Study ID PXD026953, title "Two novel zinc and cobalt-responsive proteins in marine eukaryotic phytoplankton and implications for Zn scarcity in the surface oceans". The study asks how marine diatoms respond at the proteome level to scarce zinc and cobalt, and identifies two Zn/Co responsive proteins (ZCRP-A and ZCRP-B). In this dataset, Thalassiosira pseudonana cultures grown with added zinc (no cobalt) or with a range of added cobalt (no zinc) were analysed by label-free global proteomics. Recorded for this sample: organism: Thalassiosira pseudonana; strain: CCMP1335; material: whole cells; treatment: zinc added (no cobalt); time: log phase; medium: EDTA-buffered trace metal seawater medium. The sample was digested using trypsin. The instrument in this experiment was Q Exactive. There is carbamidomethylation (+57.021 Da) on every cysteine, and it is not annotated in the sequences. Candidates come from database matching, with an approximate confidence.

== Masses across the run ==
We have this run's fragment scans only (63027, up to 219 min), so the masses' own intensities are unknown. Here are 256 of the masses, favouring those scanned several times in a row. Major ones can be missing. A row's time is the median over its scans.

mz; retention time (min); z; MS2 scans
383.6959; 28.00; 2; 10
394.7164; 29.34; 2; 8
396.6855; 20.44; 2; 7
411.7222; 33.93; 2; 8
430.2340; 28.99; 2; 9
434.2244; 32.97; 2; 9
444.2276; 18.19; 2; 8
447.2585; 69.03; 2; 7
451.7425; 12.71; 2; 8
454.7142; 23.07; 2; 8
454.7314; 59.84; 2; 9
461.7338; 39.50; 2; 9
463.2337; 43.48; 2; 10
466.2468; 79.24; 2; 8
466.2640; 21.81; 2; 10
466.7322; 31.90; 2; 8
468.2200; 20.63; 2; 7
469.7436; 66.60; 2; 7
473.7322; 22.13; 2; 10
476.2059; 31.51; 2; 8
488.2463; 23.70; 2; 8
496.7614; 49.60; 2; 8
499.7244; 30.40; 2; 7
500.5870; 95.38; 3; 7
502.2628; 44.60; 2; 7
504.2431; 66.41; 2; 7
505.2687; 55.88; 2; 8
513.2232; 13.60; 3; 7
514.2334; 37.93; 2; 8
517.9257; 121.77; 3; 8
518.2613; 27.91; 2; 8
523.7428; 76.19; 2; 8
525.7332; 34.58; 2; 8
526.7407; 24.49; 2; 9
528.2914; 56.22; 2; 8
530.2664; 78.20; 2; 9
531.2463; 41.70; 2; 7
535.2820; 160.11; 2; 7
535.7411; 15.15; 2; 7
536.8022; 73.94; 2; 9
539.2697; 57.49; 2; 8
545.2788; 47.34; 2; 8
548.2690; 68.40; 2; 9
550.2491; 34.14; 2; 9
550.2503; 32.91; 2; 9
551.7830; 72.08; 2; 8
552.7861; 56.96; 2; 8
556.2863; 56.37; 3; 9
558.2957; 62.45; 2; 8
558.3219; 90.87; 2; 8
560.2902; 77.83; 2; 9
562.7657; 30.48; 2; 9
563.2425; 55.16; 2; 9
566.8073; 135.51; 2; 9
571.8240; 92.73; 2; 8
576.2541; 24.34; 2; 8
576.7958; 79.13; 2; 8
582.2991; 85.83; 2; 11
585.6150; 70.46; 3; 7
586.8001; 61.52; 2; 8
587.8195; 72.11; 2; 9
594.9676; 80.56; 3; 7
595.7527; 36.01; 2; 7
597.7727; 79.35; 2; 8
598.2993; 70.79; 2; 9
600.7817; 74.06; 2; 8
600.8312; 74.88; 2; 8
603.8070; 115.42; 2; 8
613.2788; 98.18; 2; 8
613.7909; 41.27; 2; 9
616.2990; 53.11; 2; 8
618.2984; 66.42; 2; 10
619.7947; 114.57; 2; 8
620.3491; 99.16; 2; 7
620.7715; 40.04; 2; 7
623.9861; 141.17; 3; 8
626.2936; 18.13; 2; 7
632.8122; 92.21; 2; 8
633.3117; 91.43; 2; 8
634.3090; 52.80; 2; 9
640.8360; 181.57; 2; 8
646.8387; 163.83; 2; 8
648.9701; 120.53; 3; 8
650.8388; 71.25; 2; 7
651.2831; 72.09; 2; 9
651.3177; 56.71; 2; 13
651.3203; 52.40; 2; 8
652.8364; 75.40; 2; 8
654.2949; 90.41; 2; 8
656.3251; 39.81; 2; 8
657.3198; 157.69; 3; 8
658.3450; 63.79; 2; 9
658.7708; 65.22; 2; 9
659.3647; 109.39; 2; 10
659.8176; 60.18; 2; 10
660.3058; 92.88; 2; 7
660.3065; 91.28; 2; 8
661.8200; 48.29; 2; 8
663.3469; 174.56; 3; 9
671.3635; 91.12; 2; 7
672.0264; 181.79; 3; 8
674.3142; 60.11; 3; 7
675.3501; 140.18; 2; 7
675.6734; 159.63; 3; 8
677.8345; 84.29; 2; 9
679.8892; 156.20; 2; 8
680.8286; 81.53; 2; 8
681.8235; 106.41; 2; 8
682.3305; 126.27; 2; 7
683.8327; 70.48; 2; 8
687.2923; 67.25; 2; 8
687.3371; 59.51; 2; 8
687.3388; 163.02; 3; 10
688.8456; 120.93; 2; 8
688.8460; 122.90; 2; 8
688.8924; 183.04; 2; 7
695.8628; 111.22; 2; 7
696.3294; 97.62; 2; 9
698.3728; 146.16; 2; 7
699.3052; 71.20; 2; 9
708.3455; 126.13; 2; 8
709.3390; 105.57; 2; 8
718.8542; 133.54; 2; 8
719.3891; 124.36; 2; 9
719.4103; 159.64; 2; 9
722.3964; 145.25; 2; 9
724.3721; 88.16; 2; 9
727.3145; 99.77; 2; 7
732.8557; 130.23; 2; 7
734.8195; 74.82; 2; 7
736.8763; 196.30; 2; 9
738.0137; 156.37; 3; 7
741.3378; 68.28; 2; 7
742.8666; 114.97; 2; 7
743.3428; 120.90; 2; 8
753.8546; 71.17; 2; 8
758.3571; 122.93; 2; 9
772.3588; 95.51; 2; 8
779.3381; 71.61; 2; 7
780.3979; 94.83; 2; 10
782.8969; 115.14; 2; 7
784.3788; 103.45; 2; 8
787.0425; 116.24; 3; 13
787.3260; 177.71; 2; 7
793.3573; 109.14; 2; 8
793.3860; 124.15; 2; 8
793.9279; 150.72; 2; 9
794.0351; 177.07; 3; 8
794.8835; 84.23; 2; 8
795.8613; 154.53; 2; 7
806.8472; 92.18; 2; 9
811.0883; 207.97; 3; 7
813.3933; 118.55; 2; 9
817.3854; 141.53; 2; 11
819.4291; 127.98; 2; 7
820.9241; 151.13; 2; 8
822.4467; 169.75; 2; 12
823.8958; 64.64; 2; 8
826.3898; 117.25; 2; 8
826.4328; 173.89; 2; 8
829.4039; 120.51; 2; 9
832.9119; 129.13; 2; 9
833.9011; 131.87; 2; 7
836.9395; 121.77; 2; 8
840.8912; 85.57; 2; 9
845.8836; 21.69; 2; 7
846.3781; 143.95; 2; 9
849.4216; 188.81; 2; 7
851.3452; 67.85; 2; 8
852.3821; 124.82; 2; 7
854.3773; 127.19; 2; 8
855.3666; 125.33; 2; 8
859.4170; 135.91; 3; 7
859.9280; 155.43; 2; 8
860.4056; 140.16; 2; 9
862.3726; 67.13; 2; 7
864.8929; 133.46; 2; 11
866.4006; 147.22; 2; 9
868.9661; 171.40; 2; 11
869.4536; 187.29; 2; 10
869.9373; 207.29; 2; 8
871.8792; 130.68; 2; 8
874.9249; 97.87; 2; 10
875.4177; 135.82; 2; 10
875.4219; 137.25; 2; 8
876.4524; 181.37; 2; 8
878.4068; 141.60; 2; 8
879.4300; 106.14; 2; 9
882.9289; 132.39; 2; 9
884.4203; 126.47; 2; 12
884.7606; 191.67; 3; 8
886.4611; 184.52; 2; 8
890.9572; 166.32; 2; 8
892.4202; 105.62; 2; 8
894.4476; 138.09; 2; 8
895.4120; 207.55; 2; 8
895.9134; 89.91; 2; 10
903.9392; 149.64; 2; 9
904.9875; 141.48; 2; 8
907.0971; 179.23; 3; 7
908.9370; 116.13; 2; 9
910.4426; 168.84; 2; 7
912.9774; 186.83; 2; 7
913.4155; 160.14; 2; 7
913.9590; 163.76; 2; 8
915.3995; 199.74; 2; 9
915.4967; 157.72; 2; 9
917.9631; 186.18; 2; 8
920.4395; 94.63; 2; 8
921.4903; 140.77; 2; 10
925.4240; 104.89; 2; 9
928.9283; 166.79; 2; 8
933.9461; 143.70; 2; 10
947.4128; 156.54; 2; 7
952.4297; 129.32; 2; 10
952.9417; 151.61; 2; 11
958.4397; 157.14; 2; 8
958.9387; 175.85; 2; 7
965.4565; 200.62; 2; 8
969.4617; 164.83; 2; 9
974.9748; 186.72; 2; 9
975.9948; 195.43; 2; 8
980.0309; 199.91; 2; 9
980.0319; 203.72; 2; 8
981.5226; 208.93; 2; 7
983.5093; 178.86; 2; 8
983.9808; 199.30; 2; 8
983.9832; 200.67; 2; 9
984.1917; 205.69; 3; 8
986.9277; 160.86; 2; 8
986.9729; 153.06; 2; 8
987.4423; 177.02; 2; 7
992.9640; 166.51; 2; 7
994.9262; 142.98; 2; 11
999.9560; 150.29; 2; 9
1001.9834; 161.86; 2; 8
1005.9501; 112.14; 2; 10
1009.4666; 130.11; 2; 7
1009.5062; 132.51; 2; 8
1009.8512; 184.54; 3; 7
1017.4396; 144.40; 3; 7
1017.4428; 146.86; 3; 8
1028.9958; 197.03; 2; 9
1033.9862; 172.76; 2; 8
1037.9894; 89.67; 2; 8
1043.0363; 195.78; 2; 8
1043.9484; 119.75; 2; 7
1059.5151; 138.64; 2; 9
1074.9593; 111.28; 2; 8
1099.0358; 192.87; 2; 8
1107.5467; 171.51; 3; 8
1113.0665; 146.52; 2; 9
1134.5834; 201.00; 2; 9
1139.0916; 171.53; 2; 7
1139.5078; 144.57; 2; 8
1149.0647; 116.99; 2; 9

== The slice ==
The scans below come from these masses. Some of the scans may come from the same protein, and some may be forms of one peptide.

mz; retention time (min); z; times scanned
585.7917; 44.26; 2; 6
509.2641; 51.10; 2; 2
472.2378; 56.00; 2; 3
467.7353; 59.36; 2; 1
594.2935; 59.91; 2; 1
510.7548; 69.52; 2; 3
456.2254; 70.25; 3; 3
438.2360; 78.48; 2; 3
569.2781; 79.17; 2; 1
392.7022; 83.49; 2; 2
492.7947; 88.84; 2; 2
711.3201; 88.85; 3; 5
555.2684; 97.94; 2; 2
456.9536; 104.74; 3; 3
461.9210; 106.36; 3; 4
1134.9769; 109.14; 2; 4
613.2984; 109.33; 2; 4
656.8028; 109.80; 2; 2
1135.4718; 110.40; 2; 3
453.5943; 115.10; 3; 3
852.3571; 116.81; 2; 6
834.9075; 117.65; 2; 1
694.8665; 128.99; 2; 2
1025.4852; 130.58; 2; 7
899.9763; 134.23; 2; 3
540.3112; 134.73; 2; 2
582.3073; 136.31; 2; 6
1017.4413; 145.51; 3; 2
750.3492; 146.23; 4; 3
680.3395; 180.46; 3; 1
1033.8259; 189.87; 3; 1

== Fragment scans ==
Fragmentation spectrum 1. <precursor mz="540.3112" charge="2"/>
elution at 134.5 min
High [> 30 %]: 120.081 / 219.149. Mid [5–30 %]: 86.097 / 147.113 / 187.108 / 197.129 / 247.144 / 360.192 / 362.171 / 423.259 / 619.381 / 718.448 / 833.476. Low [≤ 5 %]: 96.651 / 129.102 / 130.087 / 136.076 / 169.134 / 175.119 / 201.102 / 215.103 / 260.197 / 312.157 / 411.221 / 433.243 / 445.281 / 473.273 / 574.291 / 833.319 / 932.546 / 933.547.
Ions assigned: 86.097: imm L/I, 120.081: imm F, 129.102: y1-H2O, 130.087: y1-NH3, 136.076: imm Y, 147.113: y1, 169.134: int(VP-CO), 187.108: int(VD-CO), 197.129: int(VP), 215.103: int(VD), 219.149: a2, 247.144: b2, 260.197: y2, 312.157: int(DVP), 360.192: int(PVY), 362.171: b3, 411.221: int(VDVP), 423.259: y3, 473.273: int(PVYL), 619.381: y5, 718.448: y6, 833.476: y7, 932.546: y8, 933.547: y8 M+1
Peptide: FVDVPVYLK
Probability correct: 99%
From: Chitin-binding type-1 domain-containing protein (THAPS_26041, B5YLX5, Thalassiosira pseudonana)

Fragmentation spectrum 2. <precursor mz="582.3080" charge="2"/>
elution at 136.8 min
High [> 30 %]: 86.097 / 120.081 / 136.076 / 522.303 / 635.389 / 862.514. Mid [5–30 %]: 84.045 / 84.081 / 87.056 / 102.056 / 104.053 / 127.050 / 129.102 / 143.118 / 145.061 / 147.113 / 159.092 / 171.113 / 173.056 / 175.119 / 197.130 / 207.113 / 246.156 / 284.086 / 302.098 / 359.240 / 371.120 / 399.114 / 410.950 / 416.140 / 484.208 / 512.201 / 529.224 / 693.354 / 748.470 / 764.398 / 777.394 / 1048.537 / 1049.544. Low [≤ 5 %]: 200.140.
Ions assigned: none made
Peptide: unidentified

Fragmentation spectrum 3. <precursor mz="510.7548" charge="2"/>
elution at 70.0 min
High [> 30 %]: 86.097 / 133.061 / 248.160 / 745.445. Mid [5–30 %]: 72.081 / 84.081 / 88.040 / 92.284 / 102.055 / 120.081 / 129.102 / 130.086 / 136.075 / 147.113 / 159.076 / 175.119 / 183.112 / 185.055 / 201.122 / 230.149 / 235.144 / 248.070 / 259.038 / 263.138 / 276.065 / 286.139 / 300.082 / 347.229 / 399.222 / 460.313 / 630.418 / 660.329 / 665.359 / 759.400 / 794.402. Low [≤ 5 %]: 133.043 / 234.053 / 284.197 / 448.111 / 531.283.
Ions assigned: 72.081: imm V, 84.081: imm K-NH3, 86.097: imm L/I, 88.040: a1, 129.102: y1-H2O, 130.086: y1-NH3, 133.043: imm C(cam), 147.113: y1, 183.112: int(VT-H2O), 201.122: int(VT), 230.149: y2-H2O, 248.070: a2, 248.160: y2, 276.065: b2, 284.197: int(GIL), 286.139: int(DGI), 347.229: y3, 399.222: int(DGIL), 448.111: b4, 460.313: y4, 630.418: y6, 745.445: y7
Peptide: DCDGILVTK
Probability correct: 99%
From: Chitin-binding type-1 domain-containing protein (THAPS_26041, B5YLX5, Thalassiosira pseudonana)

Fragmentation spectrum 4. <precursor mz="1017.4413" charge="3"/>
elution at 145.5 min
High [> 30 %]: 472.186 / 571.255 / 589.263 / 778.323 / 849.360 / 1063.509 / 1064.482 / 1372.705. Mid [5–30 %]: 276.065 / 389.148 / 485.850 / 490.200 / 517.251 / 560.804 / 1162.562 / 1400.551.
Ions assigned: 276.065: b2, 389.148: b3, 472.186: b4-H2O, 490.200: b4, 517.251: y5, 571.255: b5-H2O, 589.263: b5, 778.323: y7, 849.360: y8, 1063.509: y10, 1162.562: y11, 1372.705: y13
Peptide: CDITVPDDTEQDECPIVTIATCGNGNR
Probability correct: 90%
From: Chitin-binding type-1 domain-containing protein (THAPS_26041, B5YLX5, Thalassiosira pseudonana)

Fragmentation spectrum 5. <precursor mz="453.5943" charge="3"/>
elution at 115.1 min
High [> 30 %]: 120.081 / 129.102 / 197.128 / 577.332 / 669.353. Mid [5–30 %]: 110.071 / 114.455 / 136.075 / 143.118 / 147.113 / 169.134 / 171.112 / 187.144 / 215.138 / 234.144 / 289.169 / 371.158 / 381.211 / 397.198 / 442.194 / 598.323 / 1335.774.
Ions assigned: 120.081: imm F, 129.102: y1-H2O, 147.113: y1, 169.134: int(VP-CO), 197.128: int(VP), 234.144: y2, 289.169: y5^2, 381.211: y3, 442.194: int(PGTDA), 577.332: y5, 598.323: b6, 669.353: b7
Peptide: KVPGTDAIPVFSK
Probability correct: 99%
From: Peroxisomal membrane protein (THAPSDRAFT_35180, B8C443, Thalassiosira pseudonana)

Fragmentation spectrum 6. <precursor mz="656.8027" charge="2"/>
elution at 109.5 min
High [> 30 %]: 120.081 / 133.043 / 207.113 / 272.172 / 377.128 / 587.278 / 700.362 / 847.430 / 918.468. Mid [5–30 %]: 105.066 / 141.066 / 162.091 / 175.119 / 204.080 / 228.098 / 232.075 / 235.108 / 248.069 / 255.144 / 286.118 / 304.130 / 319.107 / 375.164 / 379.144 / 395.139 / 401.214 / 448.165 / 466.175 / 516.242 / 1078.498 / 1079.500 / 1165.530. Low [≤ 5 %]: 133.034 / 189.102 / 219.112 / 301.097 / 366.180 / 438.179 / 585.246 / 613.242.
Ions assigned: 120.081: imm F, 133.043: imm C(cam), 175.119: y1, 204.080: int(CA-CO), 207.113: a2, 219.112: int(AF), 232.075: int(CA), 235.108: b2, 248.069: int(SC), 255.144: y2-NH3, 272.172: y2, 301.097: int(SCA-H2O), 319.107: int(SCA), 377.128: b3-H2O, 379.144: int(CAF), 395.139: b3, 401.214: y3, 438.179: a4, 448.165: b4-H2O, 466.175: b4, 516.242: y4, 585.246: a5, 587.278: y5, 613.242: b5, 700.362: y6, 847.430: y7, 918.468: y8, 1078.498: y9, 1079.500: y9 M+1, 1165.530: y10
Peptide: FSCAFIADEPR
Probability correct: 99%
From: Chitin-binding type-1 domain-containing protein (THAPS_26041, B5YLX5, Thalassiosira pseudonana)

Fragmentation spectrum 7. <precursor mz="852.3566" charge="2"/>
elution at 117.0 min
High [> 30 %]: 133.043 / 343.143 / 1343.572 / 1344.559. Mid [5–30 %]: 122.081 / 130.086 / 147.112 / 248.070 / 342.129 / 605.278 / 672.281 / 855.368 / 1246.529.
Ions assigned: 130.086: y1-NH3, 133.043: imm C(cam), 147.112: y1, 248.070: int(SC), 342.129: int(PED), 343.143: b3-H2O, 605.278: y5, 672.281: y11^2, 855.368: y7, 1246.529: y10, 1343.572: y11
Peptide: ISCPEDFSYDDLDK
Probability correct: 90%
From: Chitin-binding type-1 domain-containing protein (THAPS_26041, B5YLX5, Thalassiosira pseudonana)

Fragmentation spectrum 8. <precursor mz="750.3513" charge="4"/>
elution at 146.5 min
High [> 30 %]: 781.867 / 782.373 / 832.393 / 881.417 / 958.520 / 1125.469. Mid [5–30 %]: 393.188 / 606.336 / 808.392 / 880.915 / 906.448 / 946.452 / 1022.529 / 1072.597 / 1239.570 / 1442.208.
Ions assigned: 606.336: y5, 781.867: y14^2, 782.373: y14^2 M+1, 808.392: y7, 832.393: y15^2, 880.915: y16^2, 881.417: y16^2 M+1, 1125.469: b9, 1239.570: y22-NH3^2
Peptide: YPDKYDVDELPTPGQTYAHSDGFVQR
Probability correct: 90%
From: Chitin-binding type-1 domain-containing protein (THAPS_26041, B5YLX5, Thalassiosira pseudonana)

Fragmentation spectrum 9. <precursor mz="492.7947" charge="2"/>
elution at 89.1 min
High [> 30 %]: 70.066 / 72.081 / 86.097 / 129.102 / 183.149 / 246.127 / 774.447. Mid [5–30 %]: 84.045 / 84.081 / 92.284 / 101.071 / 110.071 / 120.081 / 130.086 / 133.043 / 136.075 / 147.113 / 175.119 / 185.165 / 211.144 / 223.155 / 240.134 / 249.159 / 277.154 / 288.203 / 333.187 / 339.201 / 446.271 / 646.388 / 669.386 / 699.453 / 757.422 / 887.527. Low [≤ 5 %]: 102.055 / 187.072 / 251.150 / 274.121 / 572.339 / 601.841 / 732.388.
Ions assigned: 70.066: imm P, 84.045: imm Q-NH3, 86.097: imm L/I, 101.071: imm Q, 175.119: y1, 183.149: a2, 211.144: b2, 333.187: y3, 339.201: b3, 446.271: y4, 646.388: y6, 757.422: y7-NH3, 774.447: y7, 887.527: y8
Peptide: PIQSLIGTR
Probability correct: 99%
From: Uncharacterized protein (THAPSDRAFT_24512, B8CAG8, Thalassiosira pseudonana)

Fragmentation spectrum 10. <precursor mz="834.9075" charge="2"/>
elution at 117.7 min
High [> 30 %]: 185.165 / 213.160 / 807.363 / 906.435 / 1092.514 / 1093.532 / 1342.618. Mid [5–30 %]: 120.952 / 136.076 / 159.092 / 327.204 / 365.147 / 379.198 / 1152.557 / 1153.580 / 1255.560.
Ions assigned: 136.076: imm Y, 159.092: imm W, 185.165: a2, 213.160: b2, 327.204: b3, 365.147: int(NSY), 379.198: y3, 807.363: y7, 906.435: y8, 1092.514: y9, 1255.560: y10, 1342.618: y11
Peptide: VLNSYWVNQDATMK
Probability correct: 99%
From: Ribosomal protein L15 (RL15, B8BS57, Thalassiosira pseudonana)

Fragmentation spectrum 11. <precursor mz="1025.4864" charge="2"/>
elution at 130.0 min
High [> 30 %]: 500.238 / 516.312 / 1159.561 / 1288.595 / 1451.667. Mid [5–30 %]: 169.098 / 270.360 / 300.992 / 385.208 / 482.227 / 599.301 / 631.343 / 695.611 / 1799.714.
Ions assigned: 385.208: b4, 482.227: b5-H2O, 500.238: b5, 516.312: y5, 599.301: b6, 631.343: y6, 1159.561: y11, 1288.595: y12, 1451.667: y13
Peptide: VGLDDVYEGNDEIDGNVVK
Probability correct: 90%
From: RL5, ribosomal protein 5, 60S large ribosomal subunit (RL5, B5YLN7, Thalassiosira pseudonana)

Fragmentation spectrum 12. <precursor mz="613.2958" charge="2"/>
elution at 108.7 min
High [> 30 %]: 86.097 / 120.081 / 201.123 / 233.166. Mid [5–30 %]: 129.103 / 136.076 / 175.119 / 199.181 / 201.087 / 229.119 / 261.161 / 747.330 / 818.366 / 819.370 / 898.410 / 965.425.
Ions assigned: 86.097: imm L/I, 120.081: imm F, 175.119: y1, 233.166: a2, 261.161: b2, 747.330: y7, 818.366: y8
Peptide: IFFAGDDDVAR
Probability correct: 90%
From: Peptidase M16C associated domain-containing protein (THAPSDRAFT_22863, B8C3L2, Thalassiosira pseudonana)

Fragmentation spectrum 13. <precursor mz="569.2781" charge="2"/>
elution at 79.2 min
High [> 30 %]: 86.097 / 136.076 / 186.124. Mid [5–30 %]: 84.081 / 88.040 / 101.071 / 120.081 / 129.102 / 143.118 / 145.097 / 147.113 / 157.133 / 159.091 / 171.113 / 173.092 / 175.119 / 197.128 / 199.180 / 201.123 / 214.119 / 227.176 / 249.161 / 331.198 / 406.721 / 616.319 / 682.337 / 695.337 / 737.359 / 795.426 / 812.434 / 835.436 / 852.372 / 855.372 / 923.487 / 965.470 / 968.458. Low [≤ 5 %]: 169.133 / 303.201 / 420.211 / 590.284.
Ions assigned: 86.097: imm L/I, 88.040: imm D, 120.081: imm F, 145.097: a2, 173.092: b2, 175.119: y1, 590.284: y5, 737.359: y6, 852.372: y7, 965.470: y8
Peptide: TAIDFANTER
Probability correct: 85%
From: Uncharacterized protein (THAPSDRAFT_12234, B8BVD1, Thalassiosira pseudonana)

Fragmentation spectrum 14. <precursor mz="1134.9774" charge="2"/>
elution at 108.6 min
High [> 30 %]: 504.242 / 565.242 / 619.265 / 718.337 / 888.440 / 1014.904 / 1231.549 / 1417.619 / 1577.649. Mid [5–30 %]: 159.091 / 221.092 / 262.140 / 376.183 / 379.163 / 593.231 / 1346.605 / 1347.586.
Ions assigned: 159.091: imm W, 221.092: int(GY), 262.140: y2, 376.183: y3, 504.242: y4, 565.242: a5, 593.231: b5, 619.265: y5, 718.337: y6, 888.440: y8, 1231.549: y12, 1417.619: y14, 1577.649: y15
Peptide: WGEGYVCADGNGDGIVDQNDK
Probability correct: 99%
From: Chitin-binding type-1 domain-containing protein (THAPS_26041, B5YLX5, Thalassiosira pseudonana)

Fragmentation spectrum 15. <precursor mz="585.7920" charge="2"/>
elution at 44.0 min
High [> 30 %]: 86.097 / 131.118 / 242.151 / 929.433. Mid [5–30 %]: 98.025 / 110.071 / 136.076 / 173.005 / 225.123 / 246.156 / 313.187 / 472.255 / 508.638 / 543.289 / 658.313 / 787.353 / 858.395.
Ions assigned: 86.097: imm L/I, 225.123: b2-NH3, 242.151: b2, 246.156: y2, 313.187: b3, 472.255: y4, 543.289: y5, 658.313: y6, 787.353: y7, 858.395: y8, 929.433: y9
Peptide: LQAAEDAPEAR
Probability correct: 99%
From: Peptidase M16C associated domain-containing protein (THAPSDRAFT_22863, B8C3L2, Thalassiosira pseudonana)

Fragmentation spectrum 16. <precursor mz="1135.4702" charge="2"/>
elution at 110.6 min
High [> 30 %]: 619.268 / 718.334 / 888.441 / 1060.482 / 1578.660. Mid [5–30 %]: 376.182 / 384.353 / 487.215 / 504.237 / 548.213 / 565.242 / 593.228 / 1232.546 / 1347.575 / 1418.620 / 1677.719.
Against scan 14, the neutral mass is about 0.99 Da heavier. The peaks in common include scan 14's b5, y3, y4, y5, y6 and y8. Shifted by that mass: that scan's y12 to 1232.546, y14 to 1418.620, y15 to 1578.660.
Ions assigned: 376.182: y3, 487.215: y4-NH3, 504.237: y4, 565.242: a5, 593.228: b5, 619.268: y5, 718.334: y6, 888.441: y8, 1060.482: y10, 1232.546: y12, 1347.575: y13, 1418.620: y14, 1578.660: y15, 1677.719: y16
Peptide: WGEGYVCADGN[Deamidated]GDGIVDQNDK
Probability correct: 98%
From: Chitin-binding type-1 domain-containing protein (THAPS_26041, B5YLX5, Thalassiosira pseudonana)

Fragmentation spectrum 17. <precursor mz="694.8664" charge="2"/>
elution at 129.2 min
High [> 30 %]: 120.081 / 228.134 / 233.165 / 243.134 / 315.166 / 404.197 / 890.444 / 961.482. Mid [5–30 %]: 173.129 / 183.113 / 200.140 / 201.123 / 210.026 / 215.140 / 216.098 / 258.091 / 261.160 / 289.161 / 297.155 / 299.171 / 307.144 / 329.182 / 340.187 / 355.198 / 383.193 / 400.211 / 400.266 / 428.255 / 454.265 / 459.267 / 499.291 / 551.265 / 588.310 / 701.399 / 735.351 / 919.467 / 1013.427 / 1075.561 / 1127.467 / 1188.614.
Ions assigned: 120.081: imm F, 173.129: a2, 183.113: b2-H2O, 200.140: int(NL-CO), 201.123: b2, 215.140: int(LE-CO), 216.098: int(TN), 228.134: int(NL), 243.134: int(LE), 258.091: int(PC), 297.155: b3-H2O, 299.171: int(NLA), 307.144: y2, 315.166: b3, 329.182: int(TNL), 340.187: int(PLE), 404.197: y3, 428.255: b4, 499.291: b5, 551.265: y4, 890.444: y7, 961.482: y8, 1188.614: y10
Peptide: VTNLAPLEFPCK
Probability correct: 99%
From: Uncharacterized protein (THAPSDRAFT_24512, B8CAG8, Thalassiosira pseudonana)

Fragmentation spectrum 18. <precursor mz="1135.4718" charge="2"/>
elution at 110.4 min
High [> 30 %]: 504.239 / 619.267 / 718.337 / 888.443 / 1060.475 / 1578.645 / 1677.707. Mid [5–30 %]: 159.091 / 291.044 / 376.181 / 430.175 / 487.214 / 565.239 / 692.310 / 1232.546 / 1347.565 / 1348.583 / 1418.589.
The same precursor as scan 16 and at about the same time. Recurring here: that scan's y5, y6, y8, y10, y12, y13, y15 and y16.
Ions assigned: 159.091: imm W, 376.181: y3, 430.175: b4, 487.214: y4-NH3, 504.239: y4, 619.267: y5, 692.310: b6, 718.337: y6, 888.443: y8, 1060.475: y10, 1232.546: y12, 1347.565: y13, 1418.589: y14, 1578.645: y15, 1677.707: y16
Peptide: WGEGYVCADGN[Deamidated]GDGIVDQNDK
Probability correct: 98%
From: Chitin-binding type-1 domain-containing protein (THAPS_26041, B5YLX5, Thalassiosira pseudonana)

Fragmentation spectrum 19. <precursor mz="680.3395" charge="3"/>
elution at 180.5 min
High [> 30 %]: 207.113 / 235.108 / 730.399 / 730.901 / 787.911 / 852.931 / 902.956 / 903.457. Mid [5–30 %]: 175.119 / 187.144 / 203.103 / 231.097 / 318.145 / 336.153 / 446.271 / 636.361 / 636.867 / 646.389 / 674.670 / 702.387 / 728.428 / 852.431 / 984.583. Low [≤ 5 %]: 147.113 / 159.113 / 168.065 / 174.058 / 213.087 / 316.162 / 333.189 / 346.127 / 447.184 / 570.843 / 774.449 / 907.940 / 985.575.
Against scan 9, the neutral mass is about 1054.42 Da heavier. Recurring here: that scan's y1, y3, y4, y6 and y7.
Ions assigned: 175.119: y1, 203.103: int(TE-CO), 207.113: a2, 213.087: int(TE-H2O), 231.097: int(TE), 235.108: b2, 316.162: y3-NH3, 318.145: b3-H2O, 333.189: y3, 336.153: b3, 346.127: int(TED), 446.271: y4, 447.184: b4-H2O, 570.843: y10^2, 636.361: y11^2, 636.867: y11^2 M+1, 646.389: y6, 674.670: p-NH3^3, 730.399: y13^2, 730.901: y13^2 M+1, 774.449: y7, 787.911: y14^2, 852.431: y15^2, 852.931: y15^2 M+1, 902.956: y16^2, 903.457: y16^2 M+1, 984.583: y9
Peptide: AYTEDGMMRPIQSLIGTR
Probability correct: 99%
From: Uncharacterized protein (THAPSDRAFT_24512, B8CAG8, Thalassiosira pseudonana)

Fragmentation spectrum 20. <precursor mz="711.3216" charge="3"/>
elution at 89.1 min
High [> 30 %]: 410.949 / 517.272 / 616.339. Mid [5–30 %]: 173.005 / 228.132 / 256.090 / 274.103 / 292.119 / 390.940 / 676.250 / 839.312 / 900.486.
Ions assigned: 228.132: int(NL), 517.272: y4, 616.339: y5, 676.250: b6, 839.312: b7, 900.486: y8
Peptide: YCSHGAYYTEGNLVNQQK
Probability correct: 90%
From: Chitin-binding type-1 domain-containing protein (THAPS_26041, B5YLX5, Thalassiosira pseudonana)

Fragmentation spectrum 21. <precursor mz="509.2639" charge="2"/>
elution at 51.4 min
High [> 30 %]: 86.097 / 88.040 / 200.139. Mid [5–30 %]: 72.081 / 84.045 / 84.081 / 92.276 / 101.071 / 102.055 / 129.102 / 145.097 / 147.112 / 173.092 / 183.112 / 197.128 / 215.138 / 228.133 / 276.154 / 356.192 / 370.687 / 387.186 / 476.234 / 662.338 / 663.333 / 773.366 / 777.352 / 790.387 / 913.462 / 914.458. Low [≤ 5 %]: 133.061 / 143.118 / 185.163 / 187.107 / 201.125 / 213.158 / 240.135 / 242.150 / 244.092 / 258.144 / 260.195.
Ions assigned: 72.081: imm V, 84.045: imm E-H2O, 84.081: imm K-NH3, 86.097: imm L/I, 101.071: imm Q, 102.055: imm E, 129.102: y1-H2O, 147.112: y1, 187.107: int(SV), 200.139: a2, 228.133: b2, 242.150: int(LQ), 258.144: y2-H2O, 276.154: y2, 356.192: b3, 387.186: y3-H2O, 476.234: y4, 662.338: y6, 773.366: y7-NH3, 790.387: y7
Peptide: NLQSVAEEK
Probability correct: 99%
From: Ribosomal protein L15 (RL15, B8BS57, Thalassiosira pseudonana)

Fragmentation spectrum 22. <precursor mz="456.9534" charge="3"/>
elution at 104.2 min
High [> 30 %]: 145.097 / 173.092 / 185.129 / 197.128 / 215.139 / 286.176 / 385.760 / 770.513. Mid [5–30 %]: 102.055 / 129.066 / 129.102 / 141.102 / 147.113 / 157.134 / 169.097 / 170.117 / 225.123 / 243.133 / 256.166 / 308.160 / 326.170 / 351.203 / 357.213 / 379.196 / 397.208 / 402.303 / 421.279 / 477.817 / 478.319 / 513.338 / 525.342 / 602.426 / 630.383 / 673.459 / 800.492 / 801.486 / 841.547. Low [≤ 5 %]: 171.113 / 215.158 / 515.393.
Ions assigned: none made
Peptide: no reliable match

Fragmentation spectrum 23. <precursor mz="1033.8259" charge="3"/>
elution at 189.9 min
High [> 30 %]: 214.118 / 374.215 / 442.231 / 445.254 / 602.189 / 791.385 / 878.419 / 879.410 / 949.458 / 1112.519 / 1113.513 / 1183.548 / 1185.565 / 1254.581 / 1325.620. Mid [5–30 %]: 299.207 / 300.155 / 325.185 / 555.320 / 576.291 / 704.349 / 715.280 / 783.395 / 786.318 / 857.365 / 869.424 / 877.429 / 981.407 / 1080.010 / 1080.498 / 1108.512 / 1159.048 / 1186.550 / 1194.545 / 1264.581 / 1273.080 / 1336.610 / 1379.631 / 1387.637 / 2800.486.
Ions assigned: 214.118: b3, 300.155: int(AID), 325.185: int(PLN), 374.215: y3, 442.231: b5, 445.254: y4, 555.320: b6, 576.291: y5, 704.349: y6, 783.395: b8, 791.385: y7, 878.419: y8, 949.458: y9, 1080.010: y21^2, 1108.512: y22^2, 1112.519: y10, 1113.513: y10 M+1, 1159.048: y23^2, 1183.548: y11, 1254.581: y12, 1264.581: y25-NH3^2, 1273.080: y25^2, 1325.620: y13, 1379.631: b14
Peptide: AAAIDINNTGPGDFPLNAAAAYASSQMAAQR plus a sodium ion in place of a proton (+21.982 Da), site not determined
Probability correct: 90%
From: Uncharacterized protein (THAPSDRAFT_24512, B8CAG8, Thalassiosira pseudonana)

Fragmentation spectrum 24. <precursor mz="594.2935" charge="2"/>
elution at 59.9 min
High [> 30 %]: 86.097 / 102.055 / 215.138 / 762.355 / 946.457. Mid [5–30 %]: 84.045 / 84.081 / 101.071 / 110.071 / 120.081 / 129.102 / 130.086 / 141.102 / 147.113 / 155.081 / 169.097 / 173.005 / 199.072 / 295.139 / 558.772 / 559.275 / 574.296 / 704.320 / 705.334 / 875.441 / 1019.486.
Ions assigned: 86.097: imm L/I, 141.102: a2, 155.081: int(PG), 169.097: b2, 295.139: b4-H2O, 558.772: y12^2, 574.296: y6, 705.334: y7, 762.355: y8, 875.441: y9, 1019.486: y11
Peptide: APGSIGMGTSPGR
Probability correct: 99%
From: Large ribosomal subunit protein uL3c (rpl3, A0T0X2, Thalassiosira pseudonana)

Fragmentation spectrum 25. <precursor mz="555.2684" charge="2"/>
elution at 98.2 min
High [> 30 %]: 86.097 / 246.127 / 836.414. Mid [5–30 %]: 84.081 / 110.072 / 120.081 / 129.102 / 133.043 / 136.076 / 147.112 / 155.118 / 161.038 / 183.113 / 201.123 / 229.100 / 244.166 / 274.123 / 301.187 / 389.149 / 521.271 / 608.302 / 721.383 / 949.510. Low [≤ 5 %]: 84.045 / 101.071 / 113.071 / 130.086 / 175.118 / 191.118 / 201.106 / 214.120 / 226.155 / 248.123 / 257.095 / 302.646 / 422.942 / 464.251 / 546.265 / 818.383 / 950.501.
Ions assigned: 84.081: imm K-NH3, 86.097: imm L/I, 129.102: y1-H2O, 130.086: y1-NH3, 133.043: a1, 136.076: imm Y, 147.112: y1, 183.113: int(LS-H2O), 201.123: int(LS), 226.155: y2-H2O, 244.166: y2, 246.127: a2, 274.123: b2, 301.187: y3, 389.149: b3, 464.251: y4, 521.271: y5, 546.265: p-H2O^2, 608.302: y6, 721.383: y7, 836.414: y8, 949.510: y9
Peptide: CLDLSGYGPK
Probability correct: 99%
From: Chitin-binding type-1 domain-containing protein (THAPS_26041, B5YLX5, Thalassiosira pseudonana)

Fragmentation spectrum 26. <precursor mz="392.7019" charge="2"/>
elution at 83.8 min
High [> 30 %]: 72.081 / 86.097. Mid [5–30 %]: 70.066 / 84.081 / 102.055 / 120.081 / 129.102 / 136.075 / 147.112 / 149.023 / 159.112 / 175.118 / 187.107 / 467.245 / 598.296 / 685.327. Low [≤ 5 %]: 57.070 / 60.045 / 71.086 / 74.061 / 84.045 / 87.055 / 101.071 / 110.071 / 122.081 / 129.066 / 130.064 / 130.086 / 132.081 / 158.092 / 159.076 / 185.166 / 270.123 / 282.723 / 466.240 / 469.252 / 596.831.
Ions assigned: none made
Peptide: none found

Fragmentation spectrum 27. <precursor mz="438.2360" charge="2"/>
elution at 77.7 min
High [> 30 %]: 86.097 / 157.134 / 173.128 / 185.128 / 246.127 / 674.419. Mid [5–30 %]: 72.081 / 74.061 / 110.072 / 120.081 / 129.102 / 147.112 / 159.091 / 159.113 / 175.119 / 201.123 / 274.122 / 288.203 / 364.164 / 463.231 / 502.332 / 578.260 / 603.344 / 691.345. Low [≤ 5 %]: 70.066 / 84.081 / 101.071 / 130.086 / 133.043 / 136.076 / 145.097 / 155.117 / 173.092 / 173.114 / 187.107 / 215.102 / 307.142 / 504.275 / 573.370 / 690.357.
Ions assigned: 72.081: imm V, 84.081: imm K-NH3, 86.097: imm L/I, 129.102: y1-H2O, 130.086: y1-NH3, 133.043: imm C(cam), 147.112: y1, 157.134: a2, 185.128: b2, 187.107: int(DV-CO), 215.102: int(DV), 307.142: y2, 364.164: y3, 463.231: y4, 578.260: y5, 691.345: y6
Peptide: ALLDVGCK
Probability correct: 99%
From: RL5, ribosomal protein 5, 60S large ribosomal subunit (RL5, B5YLN7, Thalassiosira pseudonana)

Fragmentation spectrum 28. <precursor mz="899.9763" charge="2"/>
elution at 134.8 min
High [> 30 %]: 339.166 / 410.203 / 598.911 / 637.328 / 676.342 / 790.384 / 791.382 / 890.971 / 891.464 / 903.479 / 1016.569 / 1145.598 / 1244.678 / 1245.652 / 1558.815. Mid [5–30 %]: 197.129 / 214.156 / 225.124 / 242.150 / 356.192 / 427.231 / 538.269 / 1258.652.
Ions assigned: 214.156: a2, 225.124: b2-NH3, 242.150: b2, 339.166: b3-NH3, 356.192: b3, 410.203: b4-NH3, 427.231: b4, 538.269: b5-NH3, 637.328: b6-NH3, 676.342: y6, 790.384: y7, 890.971: p-H2O^2, 891.464: p-NH3^2, 903.479: y8, 1016.569: y9, 1145.598: y10, 1244.678: y11
Peptide: QLNAQVELLNGPNNFK
Probability correct: 99%
From: Uncharacterized protein (THAPSDRAFT_24512, B8CAG8, Thalassiosira pseudonana)

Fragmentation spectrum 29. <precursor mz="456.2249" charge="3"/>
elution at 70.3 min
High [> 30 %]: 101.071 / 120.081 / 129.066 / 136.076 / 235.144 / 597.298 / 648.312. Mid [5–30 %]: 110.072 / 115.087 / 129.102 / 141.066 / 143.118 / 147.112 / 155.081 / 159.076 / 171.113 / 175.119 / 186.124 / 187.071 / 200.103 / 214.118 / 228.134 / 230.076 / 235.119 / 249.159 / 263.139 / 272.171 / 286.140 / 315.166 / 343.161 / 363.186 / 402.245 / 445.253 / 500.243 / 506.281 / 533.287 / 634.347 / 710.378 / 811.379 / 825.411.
Ions assigned: 101.071: a2, 110.072: imm H, 129.066: b2, 129.102: y1-H2O, 147.112: y1, 200.103: b3, 228.134: int(GGL), 230.076: int(DGG), 286.140: int(GLD), 343.161: int(DGGL), 363.186: y3, 500.243: y4, 597.298: y5, 710.378: y6, 825.411: y7
Peptide: GAADGGLDIPHSEK
Probability correct: 99%
From: RL5, ribosomal protein 5, 60S large ribosomal subunit (RL5, B5YLN7, Thalassiosira pseudonana)

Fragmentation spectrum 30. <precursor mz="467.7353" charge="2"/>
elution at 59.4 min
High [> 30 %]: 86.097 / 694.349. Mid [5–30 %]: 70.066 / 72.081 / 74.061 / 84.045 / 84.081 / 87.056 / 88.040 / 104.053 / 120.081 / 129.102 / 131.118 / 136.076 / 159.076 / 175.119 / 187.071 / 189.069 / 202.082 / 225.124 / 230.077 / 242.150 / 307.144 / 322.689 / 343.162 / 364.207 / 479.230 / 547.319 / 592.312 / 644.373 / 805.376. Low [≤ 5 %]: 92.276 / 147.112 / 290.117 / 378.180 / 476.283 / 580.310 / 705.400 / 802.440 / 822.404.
Ions assigned: 74.061: imm T, 84.081: imm K-NH3, 86.097: imm L/I, 87.056: a1, 88.040: imm D, 129.102: y1-H2O, 147.112: y1, 202.082: a2, 230.077: b2, 290.117: y2-NH3, 307.144: y2, 343.162: b3, 378.180: y3, 479.230: y4, 592.312: y5, 705.400: y6
Peptide: NDLLTACK
Probability correct: 99%
From: Peroxisomal membrane protein (THAPSDRAFT_35180, B8C443, Thalassiosira pseudonana)
Apparently also in the isolation window: MGTPALTSR (2+), giving 175.119: y1, 189.069: b2, 476.283: y4, 547.319: y5, 644.373: y6, 802.440: y8

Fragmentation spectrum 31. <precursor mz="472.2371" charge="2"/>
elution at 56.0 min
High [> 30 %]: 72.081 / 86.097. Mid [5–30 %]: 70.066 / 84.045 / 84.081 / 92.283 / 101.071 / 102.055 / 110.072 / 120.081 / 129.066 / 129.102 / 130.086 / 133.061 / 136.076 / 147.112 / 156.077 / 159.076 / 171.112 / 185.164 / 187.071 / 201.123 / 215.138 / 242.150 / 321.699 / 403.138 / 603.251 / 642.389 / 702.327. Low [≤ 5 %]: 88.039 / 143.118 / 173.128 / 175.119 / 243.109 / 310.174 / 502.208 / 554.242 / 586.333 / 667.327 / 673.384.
Ions assigned: 72.081: imm V, 84.045: imm Q-NH3, 86.097: imm L/I, 101.071: a1, 110.072: imm H, 156.077: y1, 159.076: int(AS), 242.150: b2, 243.109: y2, 603.251: y6, 702.327: y7
Peptide: QLVMAASSH
Probability correct: 95%
From: Uncharacterized protein (CTEN210_13580, A0AAD3D6W7, Chaetoceros tenuissimus)

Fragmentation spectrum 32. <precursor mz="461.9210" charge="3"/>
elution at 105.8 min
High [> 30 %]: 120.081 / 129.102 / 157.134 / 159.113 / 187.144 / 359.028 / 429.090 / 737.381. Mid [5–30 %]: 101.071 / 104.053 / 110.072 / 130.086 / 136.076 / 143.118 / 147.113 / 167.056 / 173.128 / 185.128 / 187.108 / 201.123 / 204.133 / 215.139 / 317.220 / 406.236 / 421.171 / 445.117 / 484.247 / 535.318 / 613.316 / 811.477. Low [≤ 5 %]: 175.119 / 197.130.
Ions assigned: none made
Peptide: unassigned

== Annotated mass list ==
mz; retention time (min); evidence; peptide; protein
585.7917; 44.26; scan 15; LQAAEDAPEAR; Peptidase M16C associated domain-containing protein (B8C3L2)
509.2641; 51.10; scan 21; NLQSVAEEK; RL15
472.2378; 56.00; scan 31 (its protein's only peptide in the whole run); QLVMAASSH; Uncharacterized protein (A0AAD3D6W7) (rests on one peptide)
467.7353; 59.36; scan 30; NDLLTACK; Peroxisomal membrane protein (B8C443)
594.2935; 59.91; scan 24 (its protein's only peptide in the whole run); APGSIGMGTSPGR; rpl3 (rests on one peptide)
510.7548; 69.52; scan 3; DCDGILVTK; Chitin-binding type-1 domain-containing protein (B5YLX5)
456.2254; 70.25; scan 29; GAADGGLDIPHSEK; RL5
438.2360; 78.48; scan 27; ALLDVGCK; RL5
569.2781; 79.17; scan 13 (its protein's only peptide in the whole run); TAIDFANTER; Uncharacterized protein (B8BVD1) (rests on one peptide)
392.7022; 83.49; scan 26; unknown; -
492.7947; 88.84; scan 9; PIQSLIGTR; Uncharacterized protein (B8CAG8)
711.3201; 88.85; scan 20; YCSHGAYYTEGNLVNQQK; Chitin-binding type-1 domain-containing protein (B5YLX5)
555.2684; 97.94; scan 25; CLDLSGYGPK; Chitin-binding type-1 domain-containing protein (B5YLX5)
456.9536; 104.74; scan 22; unknown; -
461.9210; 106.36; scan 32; unknown; -
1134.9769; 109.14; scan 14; WGEGYVCADGNGDGIVDQNDK; Chitin-binding type-1 domain-containing protein (B5YLX5)
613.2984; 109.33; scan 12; IFFAGDDDVAR; Peptidase M16C associated domain-containing protein (B8C3L2)
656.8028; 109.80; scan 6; FSCAFIADEPR; Chitin-binding type-1 domain-containing protein (B5YLX5)
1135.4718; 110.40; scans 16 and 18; WGEGYVCADGN[Deamidated]GDGIVDQNDK; Chitin-binding type-1 domain-containing protein (B5YLX5)
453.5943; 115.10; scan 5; KVPGTDAIPVFSK; Peroxisomal membrane protein (B8C443)
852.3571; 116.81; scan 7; ISCPEDFSYDDLDK; Chitin-binding type-1 domain-containing protein (B5YLX5)
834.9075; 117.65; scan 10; VLNSYWVNQDATMK; RL15
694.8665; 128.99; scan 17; VTNLAPLEFPCK; Uncharacterized protein (B8CAG8)
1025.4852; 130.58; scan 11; VGLDDVYEGNDEIDGNVVK; RL5
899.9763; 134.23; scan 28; QLNAQVELLNGPNNFK; Uncharacterized protein (B8CAG8)
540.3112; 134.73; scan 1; FVDVPVYLK; Chitin-binding type-1 domain-containing protein (B5YLX5)
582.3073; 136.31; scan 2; unknown; -
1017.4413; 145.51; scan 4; CDITVPDDTEQDECPIVTIATCGNGNR; Chitin-binding type-1 domain-containing protein (B5YLX5)
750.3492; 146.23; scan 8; YPDKYDVDELPTPGQTYAHSDGFVQR; Chitin-binding type-1 domain-containing protein (B5YLX5)
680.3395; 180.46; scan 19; AYTEDGMMRPIQSLIGTR; Uncharacterized protein (B8CAG8)
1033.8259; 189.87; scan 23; AAAIDINNTGPGDFPLNAAAAYASSQMAAQR with a sodium ion in place of a proton (+21.982 Da); the site is not settled; Uncharacterized protein (B8CAG8)

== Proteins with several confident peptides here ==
- Scans 1, 3, 4, 6, 7, 8, 14, 16, 18, 20 and 25: 9 peptides of Chitin-binding type-1 domain-containing protein (THAPS_26041, B5YLX5, Thalassiosira pseudonana). These scans cover residues 103-128, 138-151, 198-216, 263-289, 414-424, 438-458 and 561-587 of its 918 residues.
- Scans 5 and 30: 2 peptides of Peroxisomal membrane protein (THAPSDRAFT_35180, B8C443, Thalassiosira pseudonana). These scans cover residues 30-42 and 79-86 of its 131 residues.
- Scans 9, 17, 19, 23 and 28: 5 peptides of Uncharacterized protein (THAPSDRAFT_24512, B8CAG8, Thalassiosira pseudonana). These scans cover residues 97-114, 117-147, 186-201 and 231-242 of its 248 residues.
- Scans 10 and 21: 2 peptides of Ribosomal protein L15 (RL15, B8BS57, Thalassiosira pseudonana). These scans cover residues 97-105 and 115-128 of its 205 residues.
- Scans 11, 27 and 29: 3 peptides of RL5, ribosomal protein 5, 60S large ribosomal subunit (RL5, B5YLN7, Thalassiosira pseudonana). These scans cover residues 113-131, 153-160 and 174-187 of its 306 residues.
- Scans 12 and 15: 2 peptides of Peptidase M16C associated domain-containing protein (THAPSDRAFT_22863, B8C3L2, Thalassiosira pseudonana). These scans cover residues 393-403 and 679-689 of its 1186 residues.